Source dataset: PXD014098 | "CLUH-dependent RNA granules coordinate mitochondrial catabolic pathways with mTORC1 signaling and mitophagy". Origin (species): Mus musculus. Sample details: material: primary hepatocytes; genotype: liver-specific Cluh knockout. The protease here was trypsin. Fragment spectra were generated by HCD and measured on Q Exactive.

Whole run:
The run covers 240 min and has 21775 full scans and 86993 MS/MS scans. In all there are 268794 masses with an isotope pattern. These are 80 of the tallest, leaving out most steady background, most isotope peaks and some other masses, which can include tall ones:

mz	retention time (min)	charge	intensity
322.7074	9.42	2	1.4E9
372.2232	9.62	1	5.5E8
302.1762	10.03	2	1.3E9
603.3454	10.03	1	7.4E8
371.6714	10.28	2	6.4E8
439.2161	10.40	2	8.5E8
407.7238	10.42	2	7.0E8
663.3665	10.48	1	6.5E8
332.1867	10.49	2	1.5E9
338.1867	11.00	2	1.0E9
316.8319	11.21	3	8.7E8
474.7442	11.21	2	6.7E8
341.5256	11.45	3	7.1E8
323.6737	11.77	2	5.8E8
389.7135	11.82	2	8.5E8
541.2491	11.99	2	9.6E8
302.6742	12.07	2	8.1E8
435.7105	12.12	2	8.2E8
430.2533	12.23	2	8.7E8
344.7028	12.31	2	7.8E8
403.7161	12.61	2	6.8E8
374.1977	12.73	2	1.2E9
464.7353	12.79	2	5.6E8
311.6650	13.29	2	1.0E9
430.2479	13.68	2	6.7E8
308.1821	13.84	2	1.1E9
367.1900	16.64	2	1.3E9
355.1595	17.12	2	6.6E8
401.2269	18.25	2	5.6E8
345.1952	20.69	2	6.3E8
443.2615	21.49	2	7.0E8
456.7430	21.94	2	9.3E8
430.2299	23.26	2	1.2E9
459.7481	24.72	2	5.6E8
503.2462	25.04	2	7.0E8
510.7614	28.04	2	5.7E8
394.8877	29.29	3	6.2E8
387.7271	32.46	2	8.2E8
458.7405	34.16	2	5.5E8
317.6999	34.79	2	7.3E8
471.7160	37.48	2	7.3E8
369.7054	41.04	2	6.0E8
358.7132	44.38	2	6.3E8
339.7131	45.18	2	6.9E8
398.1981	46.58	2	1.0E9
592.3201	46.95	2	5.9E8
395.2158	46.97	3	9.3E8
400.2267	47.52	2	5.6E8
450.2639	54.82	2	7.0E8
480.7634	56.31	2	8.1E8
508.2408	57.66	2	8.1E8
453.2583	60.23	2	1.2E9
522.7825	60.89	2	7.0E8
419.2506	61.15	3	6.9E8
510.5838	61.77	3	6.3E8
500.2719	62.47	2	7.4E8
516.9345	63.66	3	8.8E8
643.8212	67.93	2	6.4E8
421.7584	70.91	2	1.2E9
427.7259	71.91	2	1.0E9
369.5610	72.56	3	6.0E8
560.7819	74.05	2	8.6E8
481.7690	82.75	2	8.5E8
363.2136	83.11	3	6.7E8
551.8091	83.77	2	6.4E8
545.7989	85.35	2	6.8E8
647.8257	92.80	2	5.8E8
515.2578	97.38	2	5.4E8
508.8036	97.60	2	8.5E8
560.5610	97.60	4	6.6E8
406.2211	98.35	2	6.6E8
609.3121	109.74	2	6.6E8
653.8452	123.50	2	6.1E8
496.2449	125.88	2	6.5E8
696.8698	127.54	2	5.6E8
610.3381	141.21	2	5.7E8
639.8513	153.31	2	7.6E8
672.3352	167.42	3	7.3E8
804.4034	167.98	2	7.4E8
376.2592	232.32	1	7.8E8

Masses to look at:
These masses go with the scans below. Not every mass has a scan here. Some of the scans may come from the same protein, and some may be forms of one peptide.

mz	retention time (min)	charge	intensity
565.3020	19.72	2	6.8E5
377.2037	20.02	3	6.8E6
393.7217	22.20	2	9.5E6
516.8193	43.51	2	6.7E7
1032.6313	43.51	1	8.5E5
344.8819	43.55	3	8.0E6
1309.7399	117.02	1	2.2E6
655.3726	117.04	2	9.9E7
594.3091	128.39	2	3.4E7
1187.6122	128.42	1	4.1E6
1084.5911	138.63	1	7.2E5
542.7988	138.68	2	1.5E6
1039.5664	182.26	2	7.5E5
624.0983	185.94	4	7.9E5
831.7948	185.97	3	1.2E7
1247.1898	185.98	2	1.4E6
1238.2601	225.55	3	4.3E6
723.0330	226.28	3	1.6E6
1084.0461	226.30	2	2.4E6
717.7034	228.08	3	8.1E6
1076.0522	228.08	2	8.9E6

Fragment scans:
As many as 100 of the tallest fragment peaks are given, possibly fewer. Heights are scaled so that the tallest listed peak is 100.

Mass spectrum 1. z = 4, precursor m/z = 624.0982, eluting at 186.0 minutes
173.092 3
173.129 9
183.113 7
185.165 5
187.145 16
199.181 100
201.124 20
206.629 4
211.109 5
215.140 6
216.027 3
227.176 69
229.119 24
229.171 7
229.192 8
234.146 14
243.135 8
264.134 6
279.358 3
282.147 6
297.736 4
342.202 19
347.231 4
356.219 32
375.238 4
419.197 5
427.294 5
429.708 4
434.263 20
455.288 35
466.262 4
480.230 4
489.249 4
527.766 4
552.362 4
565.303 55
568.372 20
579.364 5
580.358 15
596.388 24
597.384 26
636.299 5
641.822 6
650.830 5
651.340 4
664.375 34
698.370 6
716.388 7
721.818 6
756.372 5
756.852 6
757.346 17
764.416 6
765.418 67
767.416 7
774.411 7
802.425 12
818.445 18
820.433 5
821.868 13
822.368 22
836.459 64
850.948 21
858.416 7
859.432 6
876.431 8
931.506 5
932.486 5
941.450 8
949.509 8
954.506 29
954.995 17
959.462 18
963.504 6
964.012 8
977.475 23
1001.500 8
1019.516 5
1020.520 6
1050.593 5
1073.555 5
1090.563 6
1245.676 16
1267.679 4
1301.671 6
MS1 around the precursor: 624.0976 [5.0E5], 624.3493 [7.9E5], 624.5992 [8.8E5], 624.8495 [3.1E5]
What each peak is: 234.146 -> y2 | 347.231 -> y3 | 434.263 -> y4 | 565.303 -> y5 | 664.375 -> y6 | 765.418 -> y7 | 836.459 -> y8 | 1050.593 -> y10 | 963.504 -> y18(2+) | 227.176 -> b2 | 356.219 -> b3 | 455.288 -> b4 | 568.372 -> b5 | 818.445 -> y8-H2O | 954.506 -> y18-H2O(2+) | 954.995 -> y18-NH3(2+) | 764.416 -> b14-NH3(2+) | 199.181 -> a2 | 427.294 -> a4 | 173.092 -> int. AT | 173.129 -> int. TV-CO | 183.113 -> int. TV-H2O | 187.145 -> int. TI-CO | 201.124 -> int. TV | 211.109 -> int. EV-H2O | 215.140 -> int. TI | 229.119 -> int. EV | 243.135 -> int. LE | 342.202 -> int. LEV | 419.197 -> int. TVMS | 964.012 -> y18(2+) iso1
Assignment: LLEVIPSRYSSPTTIATVMSLSK (very strong, 99%)
Source protein: Peroxisomal bifunctional enzyme (Ehhadh, Q9DBM2)

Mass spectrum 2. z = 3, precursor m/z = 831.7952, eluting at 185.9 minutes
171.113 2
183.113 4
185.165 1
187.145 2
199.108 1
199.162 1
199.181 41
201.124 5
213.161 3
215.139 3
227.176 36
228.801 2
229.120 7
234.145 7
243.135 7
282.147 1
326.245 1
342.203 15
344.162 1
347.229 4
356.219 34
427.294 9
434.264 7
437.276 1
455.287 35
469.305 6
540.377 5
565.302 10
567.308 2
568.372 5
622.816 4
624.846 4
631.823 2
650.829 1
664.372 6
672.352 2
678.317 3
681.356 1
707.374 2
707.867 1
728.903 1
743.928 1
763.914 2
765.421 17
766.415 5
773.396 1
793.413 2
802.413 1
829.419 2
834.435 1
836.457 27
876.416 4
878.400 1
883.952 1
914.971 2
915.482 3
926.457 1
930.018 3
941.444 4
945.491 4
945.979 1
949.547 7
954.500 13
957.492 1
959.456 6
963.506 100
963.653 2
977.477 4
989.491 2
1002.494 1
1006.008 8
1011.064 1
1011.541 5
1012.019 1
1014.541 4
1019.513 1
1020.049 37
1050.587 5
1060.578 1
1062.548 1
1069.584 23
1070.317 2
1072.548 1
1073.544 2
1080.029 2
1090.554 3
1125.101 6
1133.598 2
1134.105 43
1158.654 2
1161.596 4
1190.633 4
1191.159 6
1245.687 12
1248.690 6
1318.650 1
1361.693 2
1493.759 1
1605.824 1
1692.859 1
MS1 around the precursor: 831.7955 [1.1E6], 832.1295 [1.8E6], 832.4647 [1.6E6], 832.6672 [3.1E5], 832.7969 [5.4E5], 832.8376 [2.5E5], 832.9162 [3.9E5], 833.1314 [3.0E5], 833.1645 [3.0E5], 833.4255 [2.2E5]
The same neutral mass as scan 1, in a different charge state and at about the same time. The peaks in common include scan 1's y3, y4, y5, y6, y7, y8, y10 and y18(2+).
What each peak is: 234.145 -> y2 | 347.229 -> y3 | 434.264 -> y4 | 565.302 -> y5 | 664.372 -> y6 | 765.421 -> y7 | 836.457 -> y8 | 949.547 -> y9 | 1050.587 -> y10 | 1248.690 -> y12 | 624.846 -> y12(2+) | 793.413 -> y15(2+) | 914.971 -> y17(2+) | 963.506 -> y18(2+) | 1020.049 -> y19(2+) | 1069.584 -> y20(2+) | 1134.105 -> y21(2+) | 227.176 -> b2 | 356.219 -> b3 | 455.287 -> b4 | 568.372 -> b5 | 1158.654 -> b10 | 1245.687 -> b11 | 954.500 -> y18-H2O(2+) | 1011.541 -> y19-NH3(2+) | 1060.578 -> y20-H2O(2+) | 1125.101 -> y21-H2O(2+) | 437.276 -> b4-H2O | 763.914 -> b14-H2O(2+) | 199.181 -> a2 | 427.294 -> a4 | 540.377 -> a5 | 171.113 -> int. PT-CO | 183.113 -> int. TV-H2O | 185.165 -> int. VI-CO | 187.145 -> int. TI-CO | 199.108 -> int. PT | 201.124 -> int. TV | 213.161 -> int. VI | 215.139 -> int. TI | 229.120 -> int. EV | 243.135 -> int. LE | 342.203 -> int. LEV | 678.317 -> int. PSRYSS
Assignment: LLEVIPSRYSSPTTIATVMSLSK (very strong, 99%)
Source protein: Peroxisomal bifunctional enzyme (Ehhadh, Q9DBM2)

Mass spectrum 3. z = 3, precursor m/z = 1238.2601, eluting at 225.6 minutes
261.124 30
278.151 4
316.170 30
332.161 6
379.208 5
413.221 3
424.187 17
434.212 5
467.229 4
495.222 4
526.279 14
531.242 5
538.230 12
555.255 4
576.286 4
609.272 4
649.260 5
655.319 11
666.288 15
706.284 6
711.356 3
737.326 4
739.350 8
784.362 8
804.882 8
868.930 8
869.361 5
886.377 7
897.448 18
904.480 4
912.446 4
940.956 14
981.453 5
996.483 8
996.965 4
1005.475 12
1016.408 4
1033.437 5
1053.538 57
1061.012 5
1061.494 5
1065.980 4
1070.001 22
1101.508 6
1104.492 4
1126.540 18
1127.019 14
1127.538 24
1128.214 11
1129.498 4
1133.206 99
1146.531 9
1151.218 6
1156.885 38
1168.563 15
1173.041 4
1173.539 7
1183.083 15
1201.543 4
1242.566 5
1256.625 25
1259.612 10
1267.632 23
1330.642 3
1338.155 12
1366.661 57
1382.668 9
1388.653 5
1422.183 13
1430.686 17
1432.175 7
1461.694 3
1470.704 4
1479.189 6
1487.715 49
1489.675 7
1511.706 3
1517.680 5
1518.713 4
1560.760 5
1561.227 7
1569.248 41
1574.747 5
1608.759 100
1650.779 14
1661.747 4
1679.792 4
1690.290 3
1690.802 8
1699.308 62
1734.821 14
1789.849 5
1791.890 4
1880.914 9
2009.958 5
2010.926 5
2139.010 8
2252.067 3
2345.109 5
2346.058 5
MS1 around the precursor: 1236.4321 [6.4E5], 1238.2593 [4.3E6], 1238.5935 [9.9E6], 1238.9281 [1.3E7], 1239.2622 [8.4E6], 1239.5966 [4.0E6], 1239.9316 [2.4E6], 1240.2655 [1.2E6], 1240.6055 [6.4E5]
What each peak is: 379.208 -> y3 | 526.279 -> y4 | 655.319 -> y5 | 784.362 -> y6 | 897.448 -> y7 | 1053.538 -> y9 | 1168.563 -> y10 | 1267.632 -> y11 | 1382.668 -> y12 | 1511.706 -> y13 | 1608.759 -> y14 | 804.882 -> y14(2+) | 868.930 -> y15(2+) | 912.446 -> y16(2+) | 1880.914 -> y17 | 940.956 -> y17(2+) | 2009.958 -> y18 | 1005.475 -> y18(2+) | 2139.010 -> y19 | 1070.001 -> y19(2+) | 2252.067 -> y20 | 1126.540 -> y20(2+) | 1183.083 -> y21(2+) | 1256.625 -> y22(2+) | 1338.155 -> y23(2+) | 1366.661 -> y24(2+) | 1430.686 -> y25(2+) | 1487.715 -> y26(2+) | 1569.248 -> y27(2+) | 1650.779 -> y28(2+) | 1699.308 -> y29(2+) | 1133.206 -> y29(3+) | 1734.821 -> y30(2+) | 1156.885 -> y30(3+) | 316.170 -> b3 | 413.221 -> b4 | 576.286 -> b5 | 739.350 -> b6 | 981.453 -> b8 | 1201.543 -> b10 | 1461.694 -> b12 | 996.483 -> y18-H2O(2+) | 996.965 -> y18-NH3(2+) | 1061.494 -> y19-NH3(2+) | 1422.183 -> y25-NH3(2+) | 1479.189 -> y26-NH3(2+) | 1690.290 -> y29-H2O(2+) | 1690.802 -> y29-NH3(2+) | 711.356 -> a6 | 1173.539 -> a10 | 261.124 -> int. PY | 332.161 -> int. APY | 424.187 -> int. PYY | 495.222 -> int. APYY | 538.230 -> int. PYYN | 666.288 -> int. PYYNQ
Assignment: MLAPYYNQGYFLIEEGSKPEDVDGVLEEFGFR (very strong, 99%)
Source protein: Peroxisomal bifunctional enzyme (Ehhadh, Q9DBM2)

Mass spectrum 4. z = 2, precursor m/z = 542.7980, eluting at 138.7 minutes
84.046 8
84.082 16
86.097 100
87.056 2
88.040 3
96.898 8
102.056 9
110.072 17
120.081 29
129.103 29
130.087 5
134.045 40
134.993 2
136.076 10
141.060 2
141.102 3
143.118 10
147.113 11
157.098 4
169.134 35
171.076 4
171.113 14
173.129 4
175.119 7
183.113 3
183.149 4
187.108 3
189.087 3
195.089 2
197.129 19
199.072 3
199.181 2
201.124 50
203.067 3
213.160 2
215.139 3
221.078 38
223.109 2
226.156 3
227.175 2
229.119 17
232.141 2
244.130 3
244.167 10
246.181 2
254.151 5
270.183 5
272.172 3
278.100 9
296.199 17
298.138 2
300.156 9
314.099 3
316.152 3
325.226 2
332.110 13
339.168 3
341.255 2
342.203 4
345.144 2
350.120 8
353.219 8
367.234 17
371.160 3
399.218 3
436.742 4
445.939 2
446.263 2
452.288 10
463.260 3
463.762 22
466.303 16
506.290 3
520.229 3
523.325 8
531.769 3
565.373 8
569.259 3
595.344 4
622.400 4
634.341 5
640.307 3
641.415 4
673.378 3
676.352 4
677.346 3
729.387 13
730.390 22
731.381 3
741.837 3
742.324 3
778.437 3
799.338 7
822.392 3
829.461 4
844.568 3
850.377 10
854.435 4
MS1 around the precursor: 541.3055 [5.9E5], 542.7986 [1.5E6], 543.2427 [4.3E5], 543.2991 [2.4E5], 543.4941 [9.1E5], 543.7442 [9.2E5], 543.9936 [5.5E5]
What each peak is: 134.045 -> y1 | 221.078 -> y2 | 350.120 -> y3 | 520.229 -> y5 | 157.098 -> b2 | 270.183 -> b3 | 367.234 -> b4 | 466.303 -> b5 | 565.373 -> b6 | 203.067 -> y2-H2O | 332.110 -> y3-H2O | 129.103 -> a2 | 296.199 -> int. PVV | 300.156 -> int. AVE | 316.152 -> int. VES | 595.344 -> int. PVVAVE | 84.046 -> immonium E-H2O | 86.097 -> immonium L/I | 88.040 -> immonium D | 102.056 -> immonium E
Assignment: VGIPVVAVESD (very strong, 99%)
Source protein: Peroxisomal bifunctional enzyme (Ehhadh, Q9DBM2)

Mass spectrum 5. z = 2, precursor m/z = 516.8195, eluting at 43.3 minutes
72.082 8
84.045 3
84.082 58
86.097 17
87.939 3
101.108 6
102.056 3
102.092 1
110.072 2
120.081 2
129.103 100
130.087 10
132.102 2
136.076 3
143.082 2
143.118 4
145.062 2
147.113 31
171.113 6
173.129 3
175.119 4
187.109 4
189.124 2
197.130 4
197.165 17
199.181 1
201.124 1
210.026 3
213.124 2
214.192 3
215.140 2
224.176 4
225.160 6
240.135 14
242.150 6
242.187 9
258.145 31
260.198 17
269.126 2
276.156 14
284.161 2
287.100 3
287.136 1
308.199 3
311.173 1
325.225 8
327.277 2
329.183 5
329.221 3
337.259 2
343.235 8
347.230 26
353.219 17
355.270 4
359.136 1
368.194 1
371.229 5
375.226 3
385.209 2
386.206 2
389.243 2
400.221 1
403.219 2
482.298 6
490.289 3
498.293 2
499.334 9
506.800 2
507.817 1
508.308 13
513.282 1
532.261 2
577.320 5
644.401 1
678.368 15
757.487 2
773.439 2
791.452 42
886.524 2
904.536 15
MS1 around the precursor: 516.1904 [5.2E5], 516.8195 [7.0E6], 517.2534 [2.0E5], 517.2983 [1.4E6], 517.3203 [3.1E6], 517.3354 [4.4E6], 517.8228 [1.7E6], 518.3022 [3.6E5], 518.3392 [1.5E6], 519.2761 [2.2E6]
What each peak is: 147.113 -> y1 | 276.156 -> y2 | 389.243 -> y3 | 490.289 -> y4 | 577.320 -> y5 | 678.368 -> y6 | 791.452 -> y7 | 904.536 -> y8 | 242.187 -> b2 | 355.270 -> b3 | 644.401 -> b6 | 757.487 -> b7 | 886.524 -> b8 | 129.103 -> y1-H2O | 130.087 -> y1-NH3 | 258.145 -> y2-H2O | 371.229 -> y3-H2O | 773.439 -> y7-H2O | 224.176 -> b2-H2O | 225.160 -> b2-NH3 | 337.259 -> b3-H2O | 101.108 -> a1 | 214.192 -> a2 | 327.277 -> a3 | 507.817 -> prec-H2O(2+) | 508.308 -> prec-NH3(2+) | 403.219 -> int. ITST | 84.045 -> immonium E-H2O | 84.082 -> immonium K-NH3 | 86.097 -> immonium L/I | 102.056 -> immonium E
Assignment: KIITSTLEK (very strong, 99%)
Source protein: Peroxisomal bifunctional enzyme (Ehhadh, Q9DBM2)

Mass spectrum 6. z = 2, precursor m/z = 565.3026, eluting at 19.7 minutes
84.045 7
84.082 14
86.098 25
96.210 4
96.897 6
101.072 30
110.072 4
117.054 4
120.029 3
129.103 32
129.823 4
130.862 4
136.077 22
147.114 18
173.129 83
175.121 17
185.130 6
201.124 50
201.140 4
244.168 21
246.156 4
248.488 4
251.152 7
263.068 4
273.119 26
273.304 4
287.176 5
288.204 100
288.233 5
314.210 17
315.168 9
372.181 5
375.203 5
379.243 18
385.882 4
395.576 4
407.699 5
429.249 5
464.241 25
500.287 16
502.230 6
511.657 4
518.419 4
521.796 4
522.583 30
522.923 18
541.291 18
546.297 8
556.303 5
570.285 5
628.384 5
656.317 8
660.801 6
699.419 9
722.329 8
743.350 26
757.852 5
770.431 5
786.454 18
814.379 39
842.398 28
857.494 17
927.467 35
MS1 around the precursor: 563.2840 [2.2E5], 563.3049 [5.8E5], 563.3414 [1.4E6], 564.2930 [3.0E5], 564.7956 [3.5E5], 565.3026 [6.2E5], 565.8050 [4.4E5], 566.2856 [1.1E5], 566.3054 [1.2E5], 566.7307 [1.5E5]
What each peak is: 175.121 -> y1 | 288.204 -> y2 | 500.287 -> y4 | 628.384 -> y5 | 699.419 -> y6 | 786.454 -> y7 | 857.494 -> y8 | 429.249 -> y8(2+) | 521.796 -> y10(2+) | 273.119 -> b3 | 502.230 -> b6 | 842.398 -> b9 | 556.303 -> prec-H2O(2+) | 287.176 -> int. SAK | 84.045 -> immonium Q-NH3 | 84.082 -> immonium K-NH3 | 86.098 -> immonium L/I | 101.072 -> immonium Q
Assignment: SGQASAKPN(+0.98)LR (very strong, 99%)
Source protein: Peroxisomal bifunctional enzyme (Ehhadh, Q9DBM2)

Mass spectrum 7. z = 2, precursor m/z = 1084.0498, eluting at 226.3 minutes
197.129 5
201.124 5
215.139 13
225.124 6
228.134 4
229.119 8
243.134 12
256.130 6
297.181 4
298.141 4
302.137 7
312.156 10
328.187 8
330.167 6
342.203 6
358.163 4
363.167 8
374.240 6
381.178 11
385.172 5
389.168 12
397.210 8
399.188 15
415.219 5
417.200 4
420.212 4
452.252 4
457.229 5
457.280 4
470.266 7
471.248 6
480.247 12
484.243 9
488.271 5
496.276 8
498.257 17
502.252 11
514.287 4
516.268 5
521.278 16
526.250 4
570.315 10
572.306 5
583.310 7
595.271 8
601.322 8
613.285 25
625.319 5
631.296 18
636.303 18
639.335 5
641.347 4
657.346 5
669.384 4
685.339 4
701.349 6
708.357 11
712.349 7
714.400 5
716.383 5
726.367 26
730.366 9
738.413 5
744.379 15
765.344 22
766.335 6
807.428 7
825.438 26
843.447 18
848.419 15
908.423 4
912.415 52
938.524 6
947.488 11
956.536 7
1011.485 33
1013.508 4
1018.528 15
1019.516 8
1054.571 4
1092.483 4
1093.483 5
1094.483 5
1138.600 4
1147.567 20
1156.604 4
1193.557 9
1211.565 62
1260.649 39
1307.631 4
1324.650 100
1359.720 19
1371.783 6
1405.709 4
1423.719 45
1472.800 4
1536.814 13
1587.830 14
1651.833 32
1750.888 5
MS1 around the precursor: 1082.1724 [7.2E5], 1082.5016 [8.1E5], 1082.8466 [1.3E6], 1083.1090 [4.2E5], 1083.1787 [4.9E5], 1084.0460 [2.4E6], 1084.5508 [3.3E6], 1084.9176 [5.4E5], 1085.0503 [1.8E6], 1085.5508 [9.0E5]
What each peak is: 374.240 -> y3 | 521.278 -> y4 | 636.303 -> y5 | 765.344 -> y6 | 912.415 -> y7 | 1011.485 -> y8 | 1211.565 -> y10 | 1324.650 -> y11 | 1423.719 -> y12 | 1536.814 -> y13 | 1651.833 -> y14 | 1750.888 -> y15 | 1019.516 -> y18(2+) | 243.134 -> b2 | 330.167 -> b3 | 417.200 -> b4 | 516.268 -> b5 | 631.296 -> b6 | 744.379 -> b7 | 843.447 -> b8 | 956.536 -> b9 | 1156.604 -> b11 | 457.280 -> y4-CH4SO | 572.306 -> y5-CH4SO | 701.349 -> y6-CH4SO | 848.419 -> y7-CH4SO | 947.488 -> y8-CH4SO | 1018.528 -> y9-CH4SO | 1147.567 -> y10-CH4SO | 1193.557 -> y10-H2O | 1260.649 -> y11-CH4SO | 1307.631 -> y11-NH3 | 1359.720 -> y12-CH4SO | 1405.709 -> y12-H2O | 1472.800 -> y13-CH4SO | 1587.830 -> y14-CH4SO | 225.124 -> b2-H2O | 312.156 -> b3-H2O | 399.188 -> b4-H2O | 498.257 -> b5-H2O | 613.285 -> b6-H2O | 726.367 -> b7-H2O | 825.438 -> b8-H2O | 938.524 -> b9-H2O | 1138.600 -> b11-H2O | 215.139 -> a2 | 488.271 -> a5 | 716.383 -> a7 | 201.124 -> int. LS | 228.134 -> int. NL | 229.119 -> int. DL | 302.137 -> int. SVD | 328.187 -> int. VDL | 342.203 -> int. VIE | 389.168 -> int. SSVD | 415.219 -> int. SVDL
Assignment: ELSSVDLVIEAVFEDM(+15.99)NLK (very strong, 99%)
Source protein: Peroxisomal bifunctional enzyme (Ehhadh, Q9DBM2)

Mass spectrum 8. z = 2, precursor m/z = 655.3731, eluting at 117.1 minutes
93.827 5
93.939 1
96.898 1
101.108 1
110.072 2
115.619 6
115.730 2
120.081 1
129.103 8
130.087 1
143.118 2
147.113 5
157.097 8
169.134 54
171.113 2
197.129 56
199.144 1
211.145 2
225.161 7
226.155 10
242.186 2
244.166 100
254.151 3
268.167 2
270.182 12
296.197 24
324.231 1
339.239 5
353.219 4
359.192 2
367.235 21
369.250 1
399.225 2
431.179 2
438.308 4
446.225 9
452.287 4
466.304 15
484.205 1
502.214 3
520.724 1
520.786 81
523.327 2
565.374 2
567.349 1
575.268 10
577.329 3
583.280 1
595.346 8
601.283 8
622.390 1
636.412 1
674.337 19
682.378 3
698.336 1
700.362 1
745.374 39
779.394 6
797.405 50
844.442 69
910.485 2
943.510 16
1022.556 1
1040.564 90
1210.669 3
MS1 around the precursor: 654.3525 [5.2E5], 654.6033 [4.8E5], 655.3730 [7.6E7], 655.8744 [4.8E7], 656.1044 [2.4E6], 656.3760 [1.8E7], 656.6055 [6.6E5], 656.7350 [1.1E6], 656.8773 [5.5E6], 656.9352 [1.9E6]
Against scan 4, this peptide measures about 225.15 Da heavier. The peaks in common include scan 4's b2, b3, b4, b5 and b6. Shifted by that mass: scan 4's y1 to 359.192 (y3 here), y2 to 446.225 (y4 here), y3 to 575.268 (y5 here), y5 to 745.374 (y7 here).
What each peak is: 147.113 -> y1 | 244.166 -> y2 | 359.192 -> y3 | 446.225 -> y4 | 575.268 -> y5 | 674.337 -> y6 | 745.374 -> y7 | 844.442 -> y8 | 943.510 -> y9 | 1040.564 -> y10 | 520.786 -> y10(2+) | 577.329 -> y11(2+) | 1210.669 -> y12 | 157.097 -> b2 | 270.182 -> b3 | 367.235 -> b4 | 466.304 -> b5 | 565.374 -> b6 | 636.412 -> b7 | 130.087 -> y1-NH3 | 226.155 -> y2-H2O | 1022.556 -> y10-H2O | 129.103 -> a2 | 242.186 -> a3 | 339.239 -> a4 | 438.308 -> a5 | 143.118 -> int. GI-CO | 169.134 -> int. PV-CO | 171.113 -> int. GI | 197.129 -> int. PV | 199.144 -> int. VV | 211.145 -> int. IP | 268.167 -> int. GIP | 296.197 -> int. PVV | 369.250 -> int. VVAV | 399.225 -> int. VAVE | 431.179 -> int. VESD | 595.346 -> int. PVVAVE | 101.108 -> immonium K
Assignment: VGIPVVAVESDPK (very strong, 99%)
Source protein: Peroxisomal bifunctional enzyme (Ehhadh, Q9DBM2)

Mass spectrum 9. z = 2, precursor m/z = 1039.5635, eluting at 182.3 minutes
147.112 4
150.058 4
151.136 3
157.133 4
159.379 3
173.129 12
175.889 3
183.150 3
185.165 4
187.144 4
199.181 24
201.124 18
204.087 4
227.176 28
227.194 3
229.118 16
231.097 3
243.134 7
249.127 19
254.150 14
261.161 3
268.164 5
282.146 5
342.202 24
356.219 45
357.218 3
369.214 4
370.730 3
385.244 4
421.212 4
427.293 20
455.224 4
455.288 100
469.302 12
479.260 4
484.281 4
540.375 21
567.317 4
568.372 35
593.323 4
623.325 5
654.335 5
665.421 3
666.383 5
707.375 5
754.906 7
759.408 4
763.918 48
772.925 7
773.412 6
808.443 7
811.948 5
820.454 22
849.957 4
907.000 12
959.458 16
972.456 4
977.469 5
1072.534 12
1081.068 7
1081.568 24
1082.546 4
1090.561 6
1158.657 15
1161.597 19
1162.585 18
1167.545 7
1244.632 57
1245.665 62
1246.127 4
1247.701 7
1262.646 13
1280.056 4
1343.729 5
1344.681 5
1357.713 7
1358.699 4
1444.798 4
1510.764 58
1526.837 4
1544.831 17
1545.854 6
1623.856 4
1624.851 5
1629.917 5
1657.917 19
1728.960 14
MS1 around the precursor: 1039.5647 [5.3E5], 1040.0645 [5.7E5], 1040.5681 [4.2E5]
Compared with scan 1, the neutral mass is about 415.25 Da lighter. Shared peaks include that scan's b2, b3, b4 and b5. Shifted by that mass: that scan's y5 to 150.058 (y1 here), y6 to 249.127 (y2 here), y8 to 421.212 (y4 here).
What each peak is: 150.058 -> y1 | 249.127 -> y2 | 421.212 -> y4 | 1510.764 -> y14 | 1623.856 -> y15 | 227.176 -> b2 | 356.219 -> b3 | 455.288 -> b4 | 568.372 -> b5 | 665.421 -> b6 | 1158.657 -> b10 | 1544.831 -> b14 | 772.925 -> b14(2+) | 1657.917 -> b15 | 1728.960 -> b16 | 1526.837 -> b14-H2O | 763.918 -> b14-H2O(2+) | 820.454 -> b15-H2O(2+) | 907.000 -> b17-NH3(2+) | 199.181 -> a2 | 427.293 -> a4 | 540.375 -> a5 | 1629.917 -> a15 | 173.129 -> int. TV-CO | 201.124 -> int. TV | 229.118 -> int. EV | 243.134 -> int. LE | 342.202 -> int. LEV | 385.244 -> int. IATV | 484.281 -> int. PTTIA | 1624.851 -> y15 iso1
Assignment: LLEVIPSRYSSPTTIATVM (very strong, 99%)
Source protein: Peroxisomal bifunctional enzyme (Ehhadh, Q9DBM2)

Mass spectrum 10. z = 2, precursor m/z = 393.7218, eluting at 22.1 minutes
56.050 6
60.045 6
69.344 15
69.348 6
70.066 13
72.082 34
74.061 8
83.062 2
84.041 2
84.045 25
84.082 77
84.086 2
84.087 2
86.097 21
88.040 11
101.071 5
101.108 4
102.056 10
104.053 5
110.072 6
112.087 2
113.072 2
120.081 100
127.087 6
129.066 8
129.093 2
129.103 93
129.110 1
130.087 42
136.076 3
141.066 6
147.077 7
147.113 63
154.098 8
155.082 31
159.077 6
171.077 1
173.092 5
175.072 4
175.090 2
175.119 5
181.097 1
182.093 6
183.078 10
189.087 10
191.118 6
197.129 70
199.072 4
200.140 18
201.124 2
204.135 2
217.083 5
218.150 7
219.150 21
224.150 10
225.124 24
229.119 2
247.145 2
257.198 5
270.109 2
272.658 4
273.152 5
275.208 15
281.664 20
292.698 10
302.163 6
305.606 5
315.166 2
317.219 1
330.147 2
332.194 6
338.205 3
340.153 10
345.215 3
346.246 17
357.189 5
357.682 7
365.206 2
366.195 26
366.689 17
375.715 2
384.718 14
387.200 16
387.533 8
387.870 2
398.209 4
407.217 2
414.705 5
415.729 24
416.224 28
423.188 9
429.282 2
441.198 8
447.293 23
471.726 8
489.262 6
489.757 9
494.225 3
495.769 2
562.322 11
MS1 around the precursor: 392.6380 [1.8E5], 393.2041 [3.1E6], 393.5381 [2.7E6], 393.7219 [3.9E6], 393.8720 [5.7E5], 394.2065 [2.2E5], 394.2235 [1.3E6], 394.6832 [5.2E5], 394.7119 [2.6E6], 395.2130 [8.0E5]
What each peak is: 147.113 -> y1 | 275.208 -> y2 | 346.246 -> y3 | 447.293 -> y4 | 224.150 -> y4(2+) | 562.322 -> y5 | 281.664 -> y5(2+) | 338.205 -> y6(2+) | 225.124 -> b2 | 340.153 -> b3 | 441.198 -> b4 | 129.103 -> y1-H2O | 130.087 -> y1-NH3 | 257.198 -> y2-H2O | 429.282 -> y4-H2O | 272.658 -> y5-H2O(2+) | 273.152 -> y5-NH3(2+) | 423.188 -> b4-H2O | 494.225 -> b5-H2O | 84.045 -> a1 | 197.129 -> a2 | 384.718 -> prec-H2O(2+) | 74.061 -> immonium T | 84.082 -> immonium K-NH3 | 86.097 -> immonium L/I | 88.040 -> immonium D | 101.071 -> immonium Q | 101.108 -> immonium K
Assignment: (-17.03)-QLDTAKK (very strong, 99%)
Source protein: Peroxisomal bifunctional enzyme (Ehhadh, Q9DBM2)

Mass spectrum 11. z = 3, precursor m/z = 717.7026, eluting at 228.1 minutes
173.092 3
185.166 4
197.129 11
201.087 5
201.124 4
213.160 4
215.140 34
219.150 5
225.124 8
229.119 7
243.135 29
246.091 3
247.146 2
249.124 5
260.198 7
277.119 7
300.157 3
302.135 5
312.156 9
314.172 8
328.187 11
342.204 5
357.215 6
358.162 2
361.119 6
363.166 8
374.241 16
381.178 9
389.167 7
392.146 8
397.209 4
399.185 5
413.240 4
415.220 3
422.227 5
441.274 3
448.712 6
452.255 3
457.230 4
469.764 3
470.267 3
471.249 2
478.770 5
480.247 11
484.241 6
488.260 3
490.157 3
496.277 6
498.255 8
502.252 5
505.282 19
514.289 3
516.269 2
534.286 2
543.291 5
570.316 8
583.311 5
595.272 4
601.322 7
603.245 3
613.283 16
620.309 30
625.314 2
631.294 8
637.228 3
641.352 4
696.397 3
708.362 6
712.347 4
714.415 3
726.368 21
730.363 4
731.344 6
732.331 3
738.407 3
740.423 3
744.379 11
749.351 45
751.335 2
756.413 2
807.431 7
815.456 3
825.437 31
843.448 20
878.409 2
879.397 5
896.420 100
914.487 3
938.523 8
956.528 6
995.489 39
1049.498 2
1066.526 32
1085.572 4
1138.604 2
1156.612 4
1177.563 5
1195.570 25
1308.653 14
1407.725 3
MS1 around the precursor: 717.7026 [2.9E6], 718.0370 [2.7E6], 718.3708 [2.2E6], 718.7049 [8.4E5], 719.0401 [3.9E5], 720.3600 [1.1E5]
Against scan 7, this peptide measures about 16.00 Da lighter. The peaks in common include scan 7's b2, b5, b6, b7, b8, b9, b11 and y3. Shifted by that mass: that scan's y4 to 505.282, y5 to 620.309, y6 to 749.351, y7 to 896.420, y8 to 995.489.
What each peak is: 260.198 -> y2 | 374.241 -> y3 | 505.282 -> y4 | 620.309 -> y5 | 749.351 -> y6 | 896.420 -> y7 | 448.712 -> y7(2+) | 995.489 -> y8 | 1066.526 -> y9 | 1195.570 -> y10 | 1308.653 -> y11 | 1407.725 -> y12 | 243.135 -> b2 | 516.269 -> b5 | 631.294 -> b6 | 744.379 -> b7 | 843.448 -> b8 | 956.528 -> b9 | 1085.572 -> b10 | 1156.612 -> b11 | 357.215 -> y3-NH3 | 488.260 -> y4-NH3 | 731.344 -> y6-H2O | 732.331 -> y6-NH3 | 878.409 -> y7-H2O | 879.397 -> y7-NH3 | 1049.498 -> y9-NH3 | 1177.563 -> y10-H2O | 225.124 -> b2-H2O | 312.156 -> b3-H2O | 399.185 -> b4-H2O | 613.283 -> b6-H2O | 726.368 -> b7-H2O | 825.437 -> b8-H2O | 938.523 -> b9-H2O | 1138.604 -> b11-H2O | 215.140 -> a2 | 815.456 -> a8 | 173.092 -> int. EA-CO | 185.166 -> int. LV-CO | 201.087 -> int. EA | 201.124 -> int. LS | 213.160 -> int. LV | 219.150 -> int. VF-CO | 229.119 -> int. DL | 246.091 -> int. MN | 247.146 -> int. VF | 249.124 -> int. FE-CO | 277.119 -> int. FE | 300.157 -> int. EAV | 302.135 -> int. SVD | 314.172 -> int. IEA | 328.187 -> int. VDL | 342.204 -> int. VIE | 361.119 -> int. DMN | 389.167 -> int. SSVD | 392.146 -> int. FED | 413.240 -> int. VIEA | 415.220 -> int. SVDL | 441.274 -> int. DLVI
Assignment: ELSSVDLVIEAVFEDMNLK (very strong, 99%)
Source protein: Peroxisomal bifunctional enzyme (Ehhadh, Q9DBM2)

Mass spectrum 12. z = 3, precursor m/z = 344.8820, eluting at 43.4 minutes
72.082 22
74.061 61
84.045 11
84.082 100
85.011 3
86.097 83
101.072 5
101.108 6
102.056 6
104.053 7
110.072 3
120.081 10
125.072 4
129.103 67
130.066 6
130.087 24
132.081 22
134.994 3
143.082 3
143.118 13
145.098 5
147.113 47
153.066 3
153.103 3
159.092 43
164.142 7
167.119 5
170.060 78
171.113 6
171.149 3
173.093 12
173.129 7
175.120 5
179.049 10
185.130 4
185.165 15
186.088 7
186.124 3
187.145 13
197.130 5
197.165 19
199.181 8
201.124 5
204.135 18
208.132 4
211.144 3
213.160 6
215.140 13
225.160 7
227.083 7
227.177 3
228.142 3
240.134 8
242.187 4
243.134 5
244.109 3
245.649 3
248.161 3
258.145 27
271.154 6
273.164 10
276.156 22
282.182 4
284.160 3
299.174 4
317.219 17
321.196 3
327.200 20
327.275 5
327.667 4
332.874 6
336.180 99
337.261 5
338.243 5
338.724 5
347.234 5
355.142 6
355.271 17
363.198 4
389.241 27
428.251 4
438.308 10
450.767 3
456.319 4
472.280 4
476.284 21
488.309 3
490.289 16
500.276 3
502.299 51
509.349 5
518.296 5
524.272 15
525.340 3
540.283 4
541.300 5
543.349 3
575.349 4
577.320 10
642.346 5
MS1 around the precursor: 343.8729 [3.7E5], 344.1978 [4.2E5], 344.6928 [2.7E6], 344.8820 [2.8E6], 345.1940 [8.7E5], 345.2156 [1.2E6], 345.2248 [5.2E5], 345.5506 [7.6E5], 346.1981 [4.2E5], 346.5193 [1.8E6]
The same neutral mass as scan 5, at another charge and at about the same time. Recurring here: that scan's b2, b3, y1, y2, y3, y4 and y5.
What each peak is: 147.113 -> y1 | 74.061 -> y1(2+) | 276.156 -> y2 | 389.241 -> y3 | 490.289 -> y4 | 245.649 -> y4(2+) | 577.320 -> y5 | 242.187 -> b2 | 355.271 -> b3 | 456.319 -> b4 | 543.349 -> b5 | 129.103 -> y1-H2O | 130.087 -> y1-NH3 | 258.145 -> y2-H2O | 472.280 -> y4-H2O | 225.160 -> b2-NH3 | 337.261 -> b3-H2O | 338.243 -> b3-NH3 | 438.308 -> b4-H2O | 525.340 -> b5-H2O | 101.108 -> a1 | 327.275 -> a3 | 84.045 -> immonium E-H2O | 84.082 -> immonium K-NH3 | 86.097 -> immonium L/I | 102.056 -> immonium E
Assignment: KIITSTLEK (very strong, 99%)
Source protein: Peroxisomal bifunctional enzyme (Ehhadh, Q9DBM2)

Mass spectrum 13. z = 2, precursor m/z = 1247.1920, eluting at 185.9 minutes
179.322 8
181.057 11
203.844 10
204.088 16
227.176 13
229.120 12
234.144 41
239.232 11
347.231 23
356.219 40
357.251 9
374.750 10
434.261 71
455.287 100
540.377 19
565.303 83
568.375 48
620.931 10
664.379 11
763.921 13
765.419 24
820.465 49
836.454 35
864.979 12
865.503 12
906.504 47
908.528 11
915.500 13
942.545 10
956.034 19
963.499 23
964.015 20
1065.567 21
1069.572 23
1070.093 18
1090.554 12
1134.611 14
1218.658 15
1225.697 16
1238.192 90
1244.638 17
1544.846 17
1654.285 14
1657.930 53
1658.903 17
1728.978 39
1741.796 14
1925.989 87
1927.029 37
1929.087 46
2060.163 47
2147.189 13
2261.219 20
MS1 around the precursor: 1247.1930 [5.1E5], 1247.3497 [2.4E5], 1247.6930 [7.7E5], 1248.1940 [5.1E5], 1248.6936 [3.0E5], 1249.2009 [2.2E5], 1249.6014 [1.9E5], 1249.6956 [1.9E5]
Same neutral mass as scan 2, in a different charge state and at about the same time. Shared peaks include that scan's y3, y4, y5, y6, y7, y8, y18(2+) and y20(2+).
What each peak is: 234.144 -> y2 | 347.231 -> y3 | 434.261 -> y4 | 565.303 -> y5 | 664.379 -> y6 | 765.419 -> y7 | 836.454 -> y8 | 1925.989 -> y18 | 963.499 -> y18(2+) | 1069.572 -> y20(2+) | 227.176 -> b2 | 356.219 -> b3 | 455.287 -> b4 | 568.375 -> b5 | 1544.846 -> b14 | 1657.930 -> b15 | 1728.978 -> b16 | 864.979 -> b16(2+) | 915.500 -> b17(2+) | 1929.087 -> b18 | 1134.611 -> y11-NH3 | 763.921 -> b14-H2O(2+) | 820.465 -> b15-H2O(2+) | 906.504 -> b17-H2O(2+) | 956.034 -> b18-H2O(2+) | 1065.567 -> b20-NH3(2+) | 540.377 -> a5 | 1238.192 -> prec-H2O(2+) | 229.120 -> int. EV
Assignment: LLEVIPSRYSSPTTIATVMSLSK (very strong, 99%)
Source protein: Peroxisomal bifunctional enzyme (Ehhadh, Q9DBM2)

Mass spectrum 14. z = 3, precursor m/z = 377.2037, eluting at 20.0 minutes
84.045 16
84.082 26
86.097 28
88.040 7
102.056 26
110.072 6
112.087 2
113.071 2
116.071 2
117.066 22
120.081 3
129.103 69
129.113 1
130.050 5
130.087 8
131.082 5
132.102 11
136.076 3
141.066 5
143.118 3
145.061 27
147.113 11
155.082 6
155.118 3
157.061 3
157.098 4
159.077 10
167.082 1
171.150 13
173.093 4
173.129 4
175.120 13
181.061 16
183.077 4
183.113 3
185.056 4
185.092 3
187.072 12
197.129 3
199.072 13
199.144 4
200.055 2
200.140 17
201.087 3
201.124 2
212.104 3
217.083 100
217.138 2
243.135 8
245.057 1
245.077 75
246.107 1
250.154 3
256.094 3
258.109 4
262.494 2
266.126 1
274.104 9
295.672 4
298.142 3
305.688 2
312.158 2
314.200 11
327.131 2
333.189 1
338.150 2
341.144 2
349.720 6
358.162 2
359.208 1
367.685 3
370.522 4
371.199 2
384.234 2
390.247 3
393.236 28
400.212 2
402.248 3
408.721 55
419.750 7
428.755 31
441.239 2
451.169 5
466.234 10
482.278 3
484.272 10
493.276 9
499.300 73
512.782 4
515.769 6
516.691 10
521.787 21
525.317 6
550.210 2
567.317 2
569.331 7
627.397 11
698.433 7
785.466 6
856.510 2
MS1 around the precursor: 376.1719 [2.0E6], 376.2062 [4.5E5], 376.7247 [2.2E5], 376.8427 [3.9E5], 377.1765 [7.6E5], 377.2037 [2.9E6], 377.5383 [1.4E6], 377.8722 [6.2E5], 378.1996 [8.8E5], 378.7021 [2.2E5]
What each peak is: 175.120 -> y1 | 402.248 -> y3 | 499.300 -> y4 | 250.154 -> y4(2+) | 627.397 -> y5 | 314.200 -> y5(2+) | 698.433 -> y6 | 349.720 -> y6(2+) | 785.466 -> y7 | 393.236 -> y7(2+) | 856.510 -> y8 | 428.755 -> y8(2+) | 493.276 -> y9(2+) | 521.787 -> y10(2+) | 145.061 -> b2 | 274.104 -> b3 | 482.278 -> y4-NH3 | 305.688 -> y5-NH3(2+) | 384.234 -> y7-H2O(2+) | 419.750 -> y8-H2O(2+) | 484.272 -> y9-H2O(2+) | 512.782 -> y10-H2O(2+) | 256.094 -> b3-H2O | 327.131 -> b4-H2O | 117.066 -> a2 | 246.107 -> a3 | 371.199 -> prec-H2O(3+) | 258.109 -> int. GQ(+0.98)A | 84.082 -> immonium K-NH3 | 86.097 -> immonium L/I | 112.087 -> immonium R-NH3 | 129.113 -> immonium R
Assignment: SGQ(+0.98)ASAKPNLR (very strong, 99%)
Source protein: Peroxisomal bifunctional enzyme (Ehhadh, Q9DBM2)

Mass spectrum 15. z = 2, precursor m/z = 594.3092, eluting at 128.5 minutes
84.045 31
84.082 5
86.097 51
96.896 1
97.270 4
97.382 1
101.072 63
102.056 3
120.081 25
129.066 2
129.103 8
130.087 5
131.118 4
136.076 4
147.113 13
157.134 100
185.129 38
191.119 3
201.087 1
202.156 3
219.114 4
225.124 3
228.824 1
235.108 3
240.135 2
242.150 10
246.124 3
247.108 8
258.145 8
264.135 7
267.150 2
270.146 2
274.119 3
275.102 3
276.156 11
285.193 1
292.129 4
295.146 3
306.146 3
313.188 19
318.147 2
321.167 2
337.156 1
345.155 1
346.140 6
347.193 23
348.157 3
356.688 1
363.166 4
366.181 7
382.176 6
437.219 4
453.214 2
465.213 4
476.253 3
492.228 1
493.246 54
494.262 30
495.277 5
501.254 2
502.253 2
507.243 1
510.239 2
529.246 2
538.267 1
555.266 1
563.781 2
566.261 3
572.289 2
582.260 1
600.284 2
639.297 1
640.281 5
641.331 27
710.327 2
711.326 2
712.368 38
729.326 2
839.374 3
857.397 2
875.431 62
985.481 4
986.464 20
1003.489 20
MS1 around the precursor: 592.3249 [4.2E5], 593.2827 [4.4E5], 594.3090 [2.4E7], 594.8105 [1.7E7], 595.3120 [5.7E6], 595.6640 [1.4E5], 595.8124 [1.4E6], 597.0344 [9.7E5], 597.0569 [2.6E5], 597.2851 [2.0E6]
What each peak is: 147.113 -> y1 | 276.156 -> y2 | 347.193 -> y3 | 494.262 -> y4 | 641.331 -> y5 | 321.167 -> y5(2+) | 712.368 -> y6 | 356.688 -> y6(2+) | 875.431 -> y7 | 1003.489 -> y8 | 502.253 -> y8(2+) | 185.129 -> b2 | 313.188 -> b3 | 476.253 -> b4 | 129.103 -> y1-H2O | 130.087 -> y1-NH3 | 258.145 -> y2-H2O | 985.481 -> y8-H2O | 986.464 -> y8-NH3 | 493.246 -> y8-H2O(2+) | 157.134 -> a2 | 285.193 -> a3 | 191.119 -> int. AF-CO | 201.087 -> int. AE | 219.114 -> int. AF | 235.108 -> int. YA | 242.150 -> int. LQ | 264.135 -> int. QY-CO | 267.150 -> int. FF-CO | 292.129 -> int. QY | 295.146 -> int. FF | 348.157 -> int. FAE | 363.166 -> int. QYA | 366.181 -> int. AFF | 382.176 -> int. YAF | 437.219 -> int. AFFA | 510.239 -> int. QYAF | 529.246 -> int. YAFF | 84.045 -> immonium E-H2O | 84.082 -> immonium K-NH3 | 86.097 -> immonium L/I | 101.072 -> immonium Q | 102.056 -> immonium E | 120.081 -> immonium F | 136.076 -> immonium Y
Assignment: ALQYAFFAEK (very strong, 99%)
Source protein: Peroxisomal bifunctional enzyme (Ehhadh, Q9DBM2)

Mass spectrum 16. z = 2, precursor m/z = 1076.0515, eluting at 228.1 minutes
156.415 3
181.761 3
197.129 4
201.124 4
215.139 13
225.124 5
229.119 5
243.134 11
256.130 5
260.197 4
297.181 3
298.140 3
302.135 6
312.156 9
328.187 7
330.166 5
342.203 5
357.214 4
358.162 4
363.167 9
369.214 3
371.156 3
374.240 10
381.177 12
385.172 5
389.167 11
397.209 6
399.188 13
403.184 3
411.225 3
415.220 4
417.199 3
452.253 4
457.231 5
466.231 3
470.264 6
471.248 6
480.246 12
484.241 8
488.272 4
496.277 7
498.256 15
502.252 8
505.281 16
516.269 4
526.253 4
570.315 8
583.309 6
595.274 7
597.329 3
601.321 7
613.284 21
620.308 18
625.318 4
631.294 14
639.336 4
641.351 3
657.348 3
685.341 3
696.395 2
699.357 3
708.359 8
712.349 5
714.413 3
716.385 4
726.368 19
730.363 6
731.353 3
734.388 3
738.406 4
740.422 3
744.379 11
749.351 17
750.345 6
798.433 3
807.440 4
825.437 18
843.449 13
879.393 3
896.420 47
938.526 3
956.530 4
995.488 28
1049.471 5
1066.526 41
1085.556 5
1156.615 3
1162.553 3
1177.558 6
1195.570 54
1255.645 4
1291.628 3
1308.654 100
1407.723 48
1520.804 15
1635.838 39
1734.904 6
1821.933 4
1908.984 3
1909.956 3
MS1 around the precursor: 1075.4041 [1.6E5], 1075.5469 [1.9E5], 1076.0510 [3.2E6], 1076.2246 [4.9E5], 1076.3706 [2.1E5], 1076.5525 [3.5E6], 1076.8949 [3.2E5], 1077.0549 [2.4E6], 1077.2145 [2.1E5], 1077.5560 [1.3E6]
The same neutral mass as scan 11, in a different charge state and at about the same time. Recurring here: that scan's y5, y6, y7, y8, y9, y10, y11 and y12.
What each peak is: 260.197 -> y2 | 374.240 -> y3 | 505.281 -> y4 | 620.308 -> y5 | 749.351 -> y6 | 896.420 -> y7 | 995.488 -> y8 | 1066.526 -> y9 | 1195.570 -> y10 | 1308.654 -> y11 | 1407.723 -> y12 | 1520.804 -> y13 | 1635.838 -> y14 | 1734.904 -> y15 | 1821.933 -> y16 | 243.134 -> b2 | 330.166 -> b3 | 417.199 -> b4 | 516.269 -> b5 | 631.294 -> b6 | 744.379 -> b7 | 843.449 -> b8 | 956.530 -> b9 | 1156.615 -> b11 | 357.214 -> y3-NH3 | 879.393 -> y7-NH3 | 1177.558 -> y10-H2O | 1291.628 -> y11-NH3 | 225.124 -> b2-H2O | 312.156 -> b3-H2O | 399.188 -> b4-H2O | 498.256 -> b5-H2O | 613.284 -> b6-H2O | 726.368 -> b7-H2O | 825.437 -> b8-H2O | 938.526 -> b9-H2O | 215.139 -> a2 | 488.272 -> a5 | 716.385 -> a7 | 201.124 -> int. LS | 229.119 -> int. DL | 302.135 -> int. SVD | 328.187 -> int. VDL | 342.203 -> int. VIE | 389.167 -> int. SSVD | 415.220 -> int. SVDL
Assignment: ELSSVDLVIEAVFEDMNLK (very strong, 99%)
Source protein: Peroxisomal bifunctional enzyme (Ehhadh, Q9DBM2)

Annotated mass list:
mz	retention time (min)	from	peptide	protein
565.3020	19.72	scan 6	SGQASAKPN(+0.98)LR	Ehhadh
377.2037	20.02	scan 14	SGQ(+0.98)ASAKPNLR	Ehhadh
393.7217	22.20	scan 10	(-17.03)-QLDTAKK	Ehhadh
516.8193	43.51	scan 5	KIITSTLEK	Ehhadh
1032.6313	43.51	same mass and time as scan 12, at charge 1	KIITSTLEK	Ehhadh
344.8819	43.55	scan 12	KIITSTLEK	Ehhadh
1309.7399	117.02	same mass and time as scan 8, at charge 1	VGIPVVAVESDPK	Ehhadh
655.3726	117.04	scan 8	VGIPVVAVESDPK	Ehhadh
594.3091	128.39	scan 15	ALQYAFFAEK	Ehhadh
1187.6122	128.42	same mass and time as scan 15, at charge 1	ALQYAFFAEK	Ehhadh
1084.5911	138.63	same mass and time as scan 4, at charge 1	VGIPVVAVESD	Ehhadh
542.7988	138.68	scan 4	VGIPVVAVESD	Ehhadh
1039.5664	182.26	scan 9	LLEVIPSRYSSPTTIATVM	Ehhadh
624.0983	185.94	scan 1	LLEVIPSRYSSPTTIATVMSLSK	Ehhadh
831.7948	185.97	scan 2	LLEVIPSRYSSPTTIATVMSLSK	Ehhadh
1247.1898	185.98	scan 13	LLEVIPSRYSSPTTIATVMSLSK	Ehhadh
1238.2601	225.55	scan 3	MLAPYYNQGYFLIEEGSKPEDVDGVLEEFGFR	Ehhadh
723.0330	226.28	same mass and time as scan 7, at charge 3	ELSSVDLVIEAVFEDM(+15.99)NLK	Ehhadh
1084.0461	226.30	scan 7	ELSSVDLVIEAVFEDM(+15.99)NLK	Ehhadh
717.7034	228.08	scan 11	ELSSVDLVIEAVFEDMNLK	Ehhadh
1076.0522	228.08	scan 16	ELSSVDLVIEAVFEDMNLK	Ehhadh

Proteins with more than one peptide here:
- Scans 1, 2, 3, 4, 5, 6, 7, 8, 9, 10, 11, 12, 13, 14, 15 and 16: 10 peptides of Peroxisomal bifunctional enzyme (Ehhadh, Q9DBM2). These scans cover residues 265-274, 317-344, 349-359, 366-384, 437-459 and 479-510 of its 718 residues.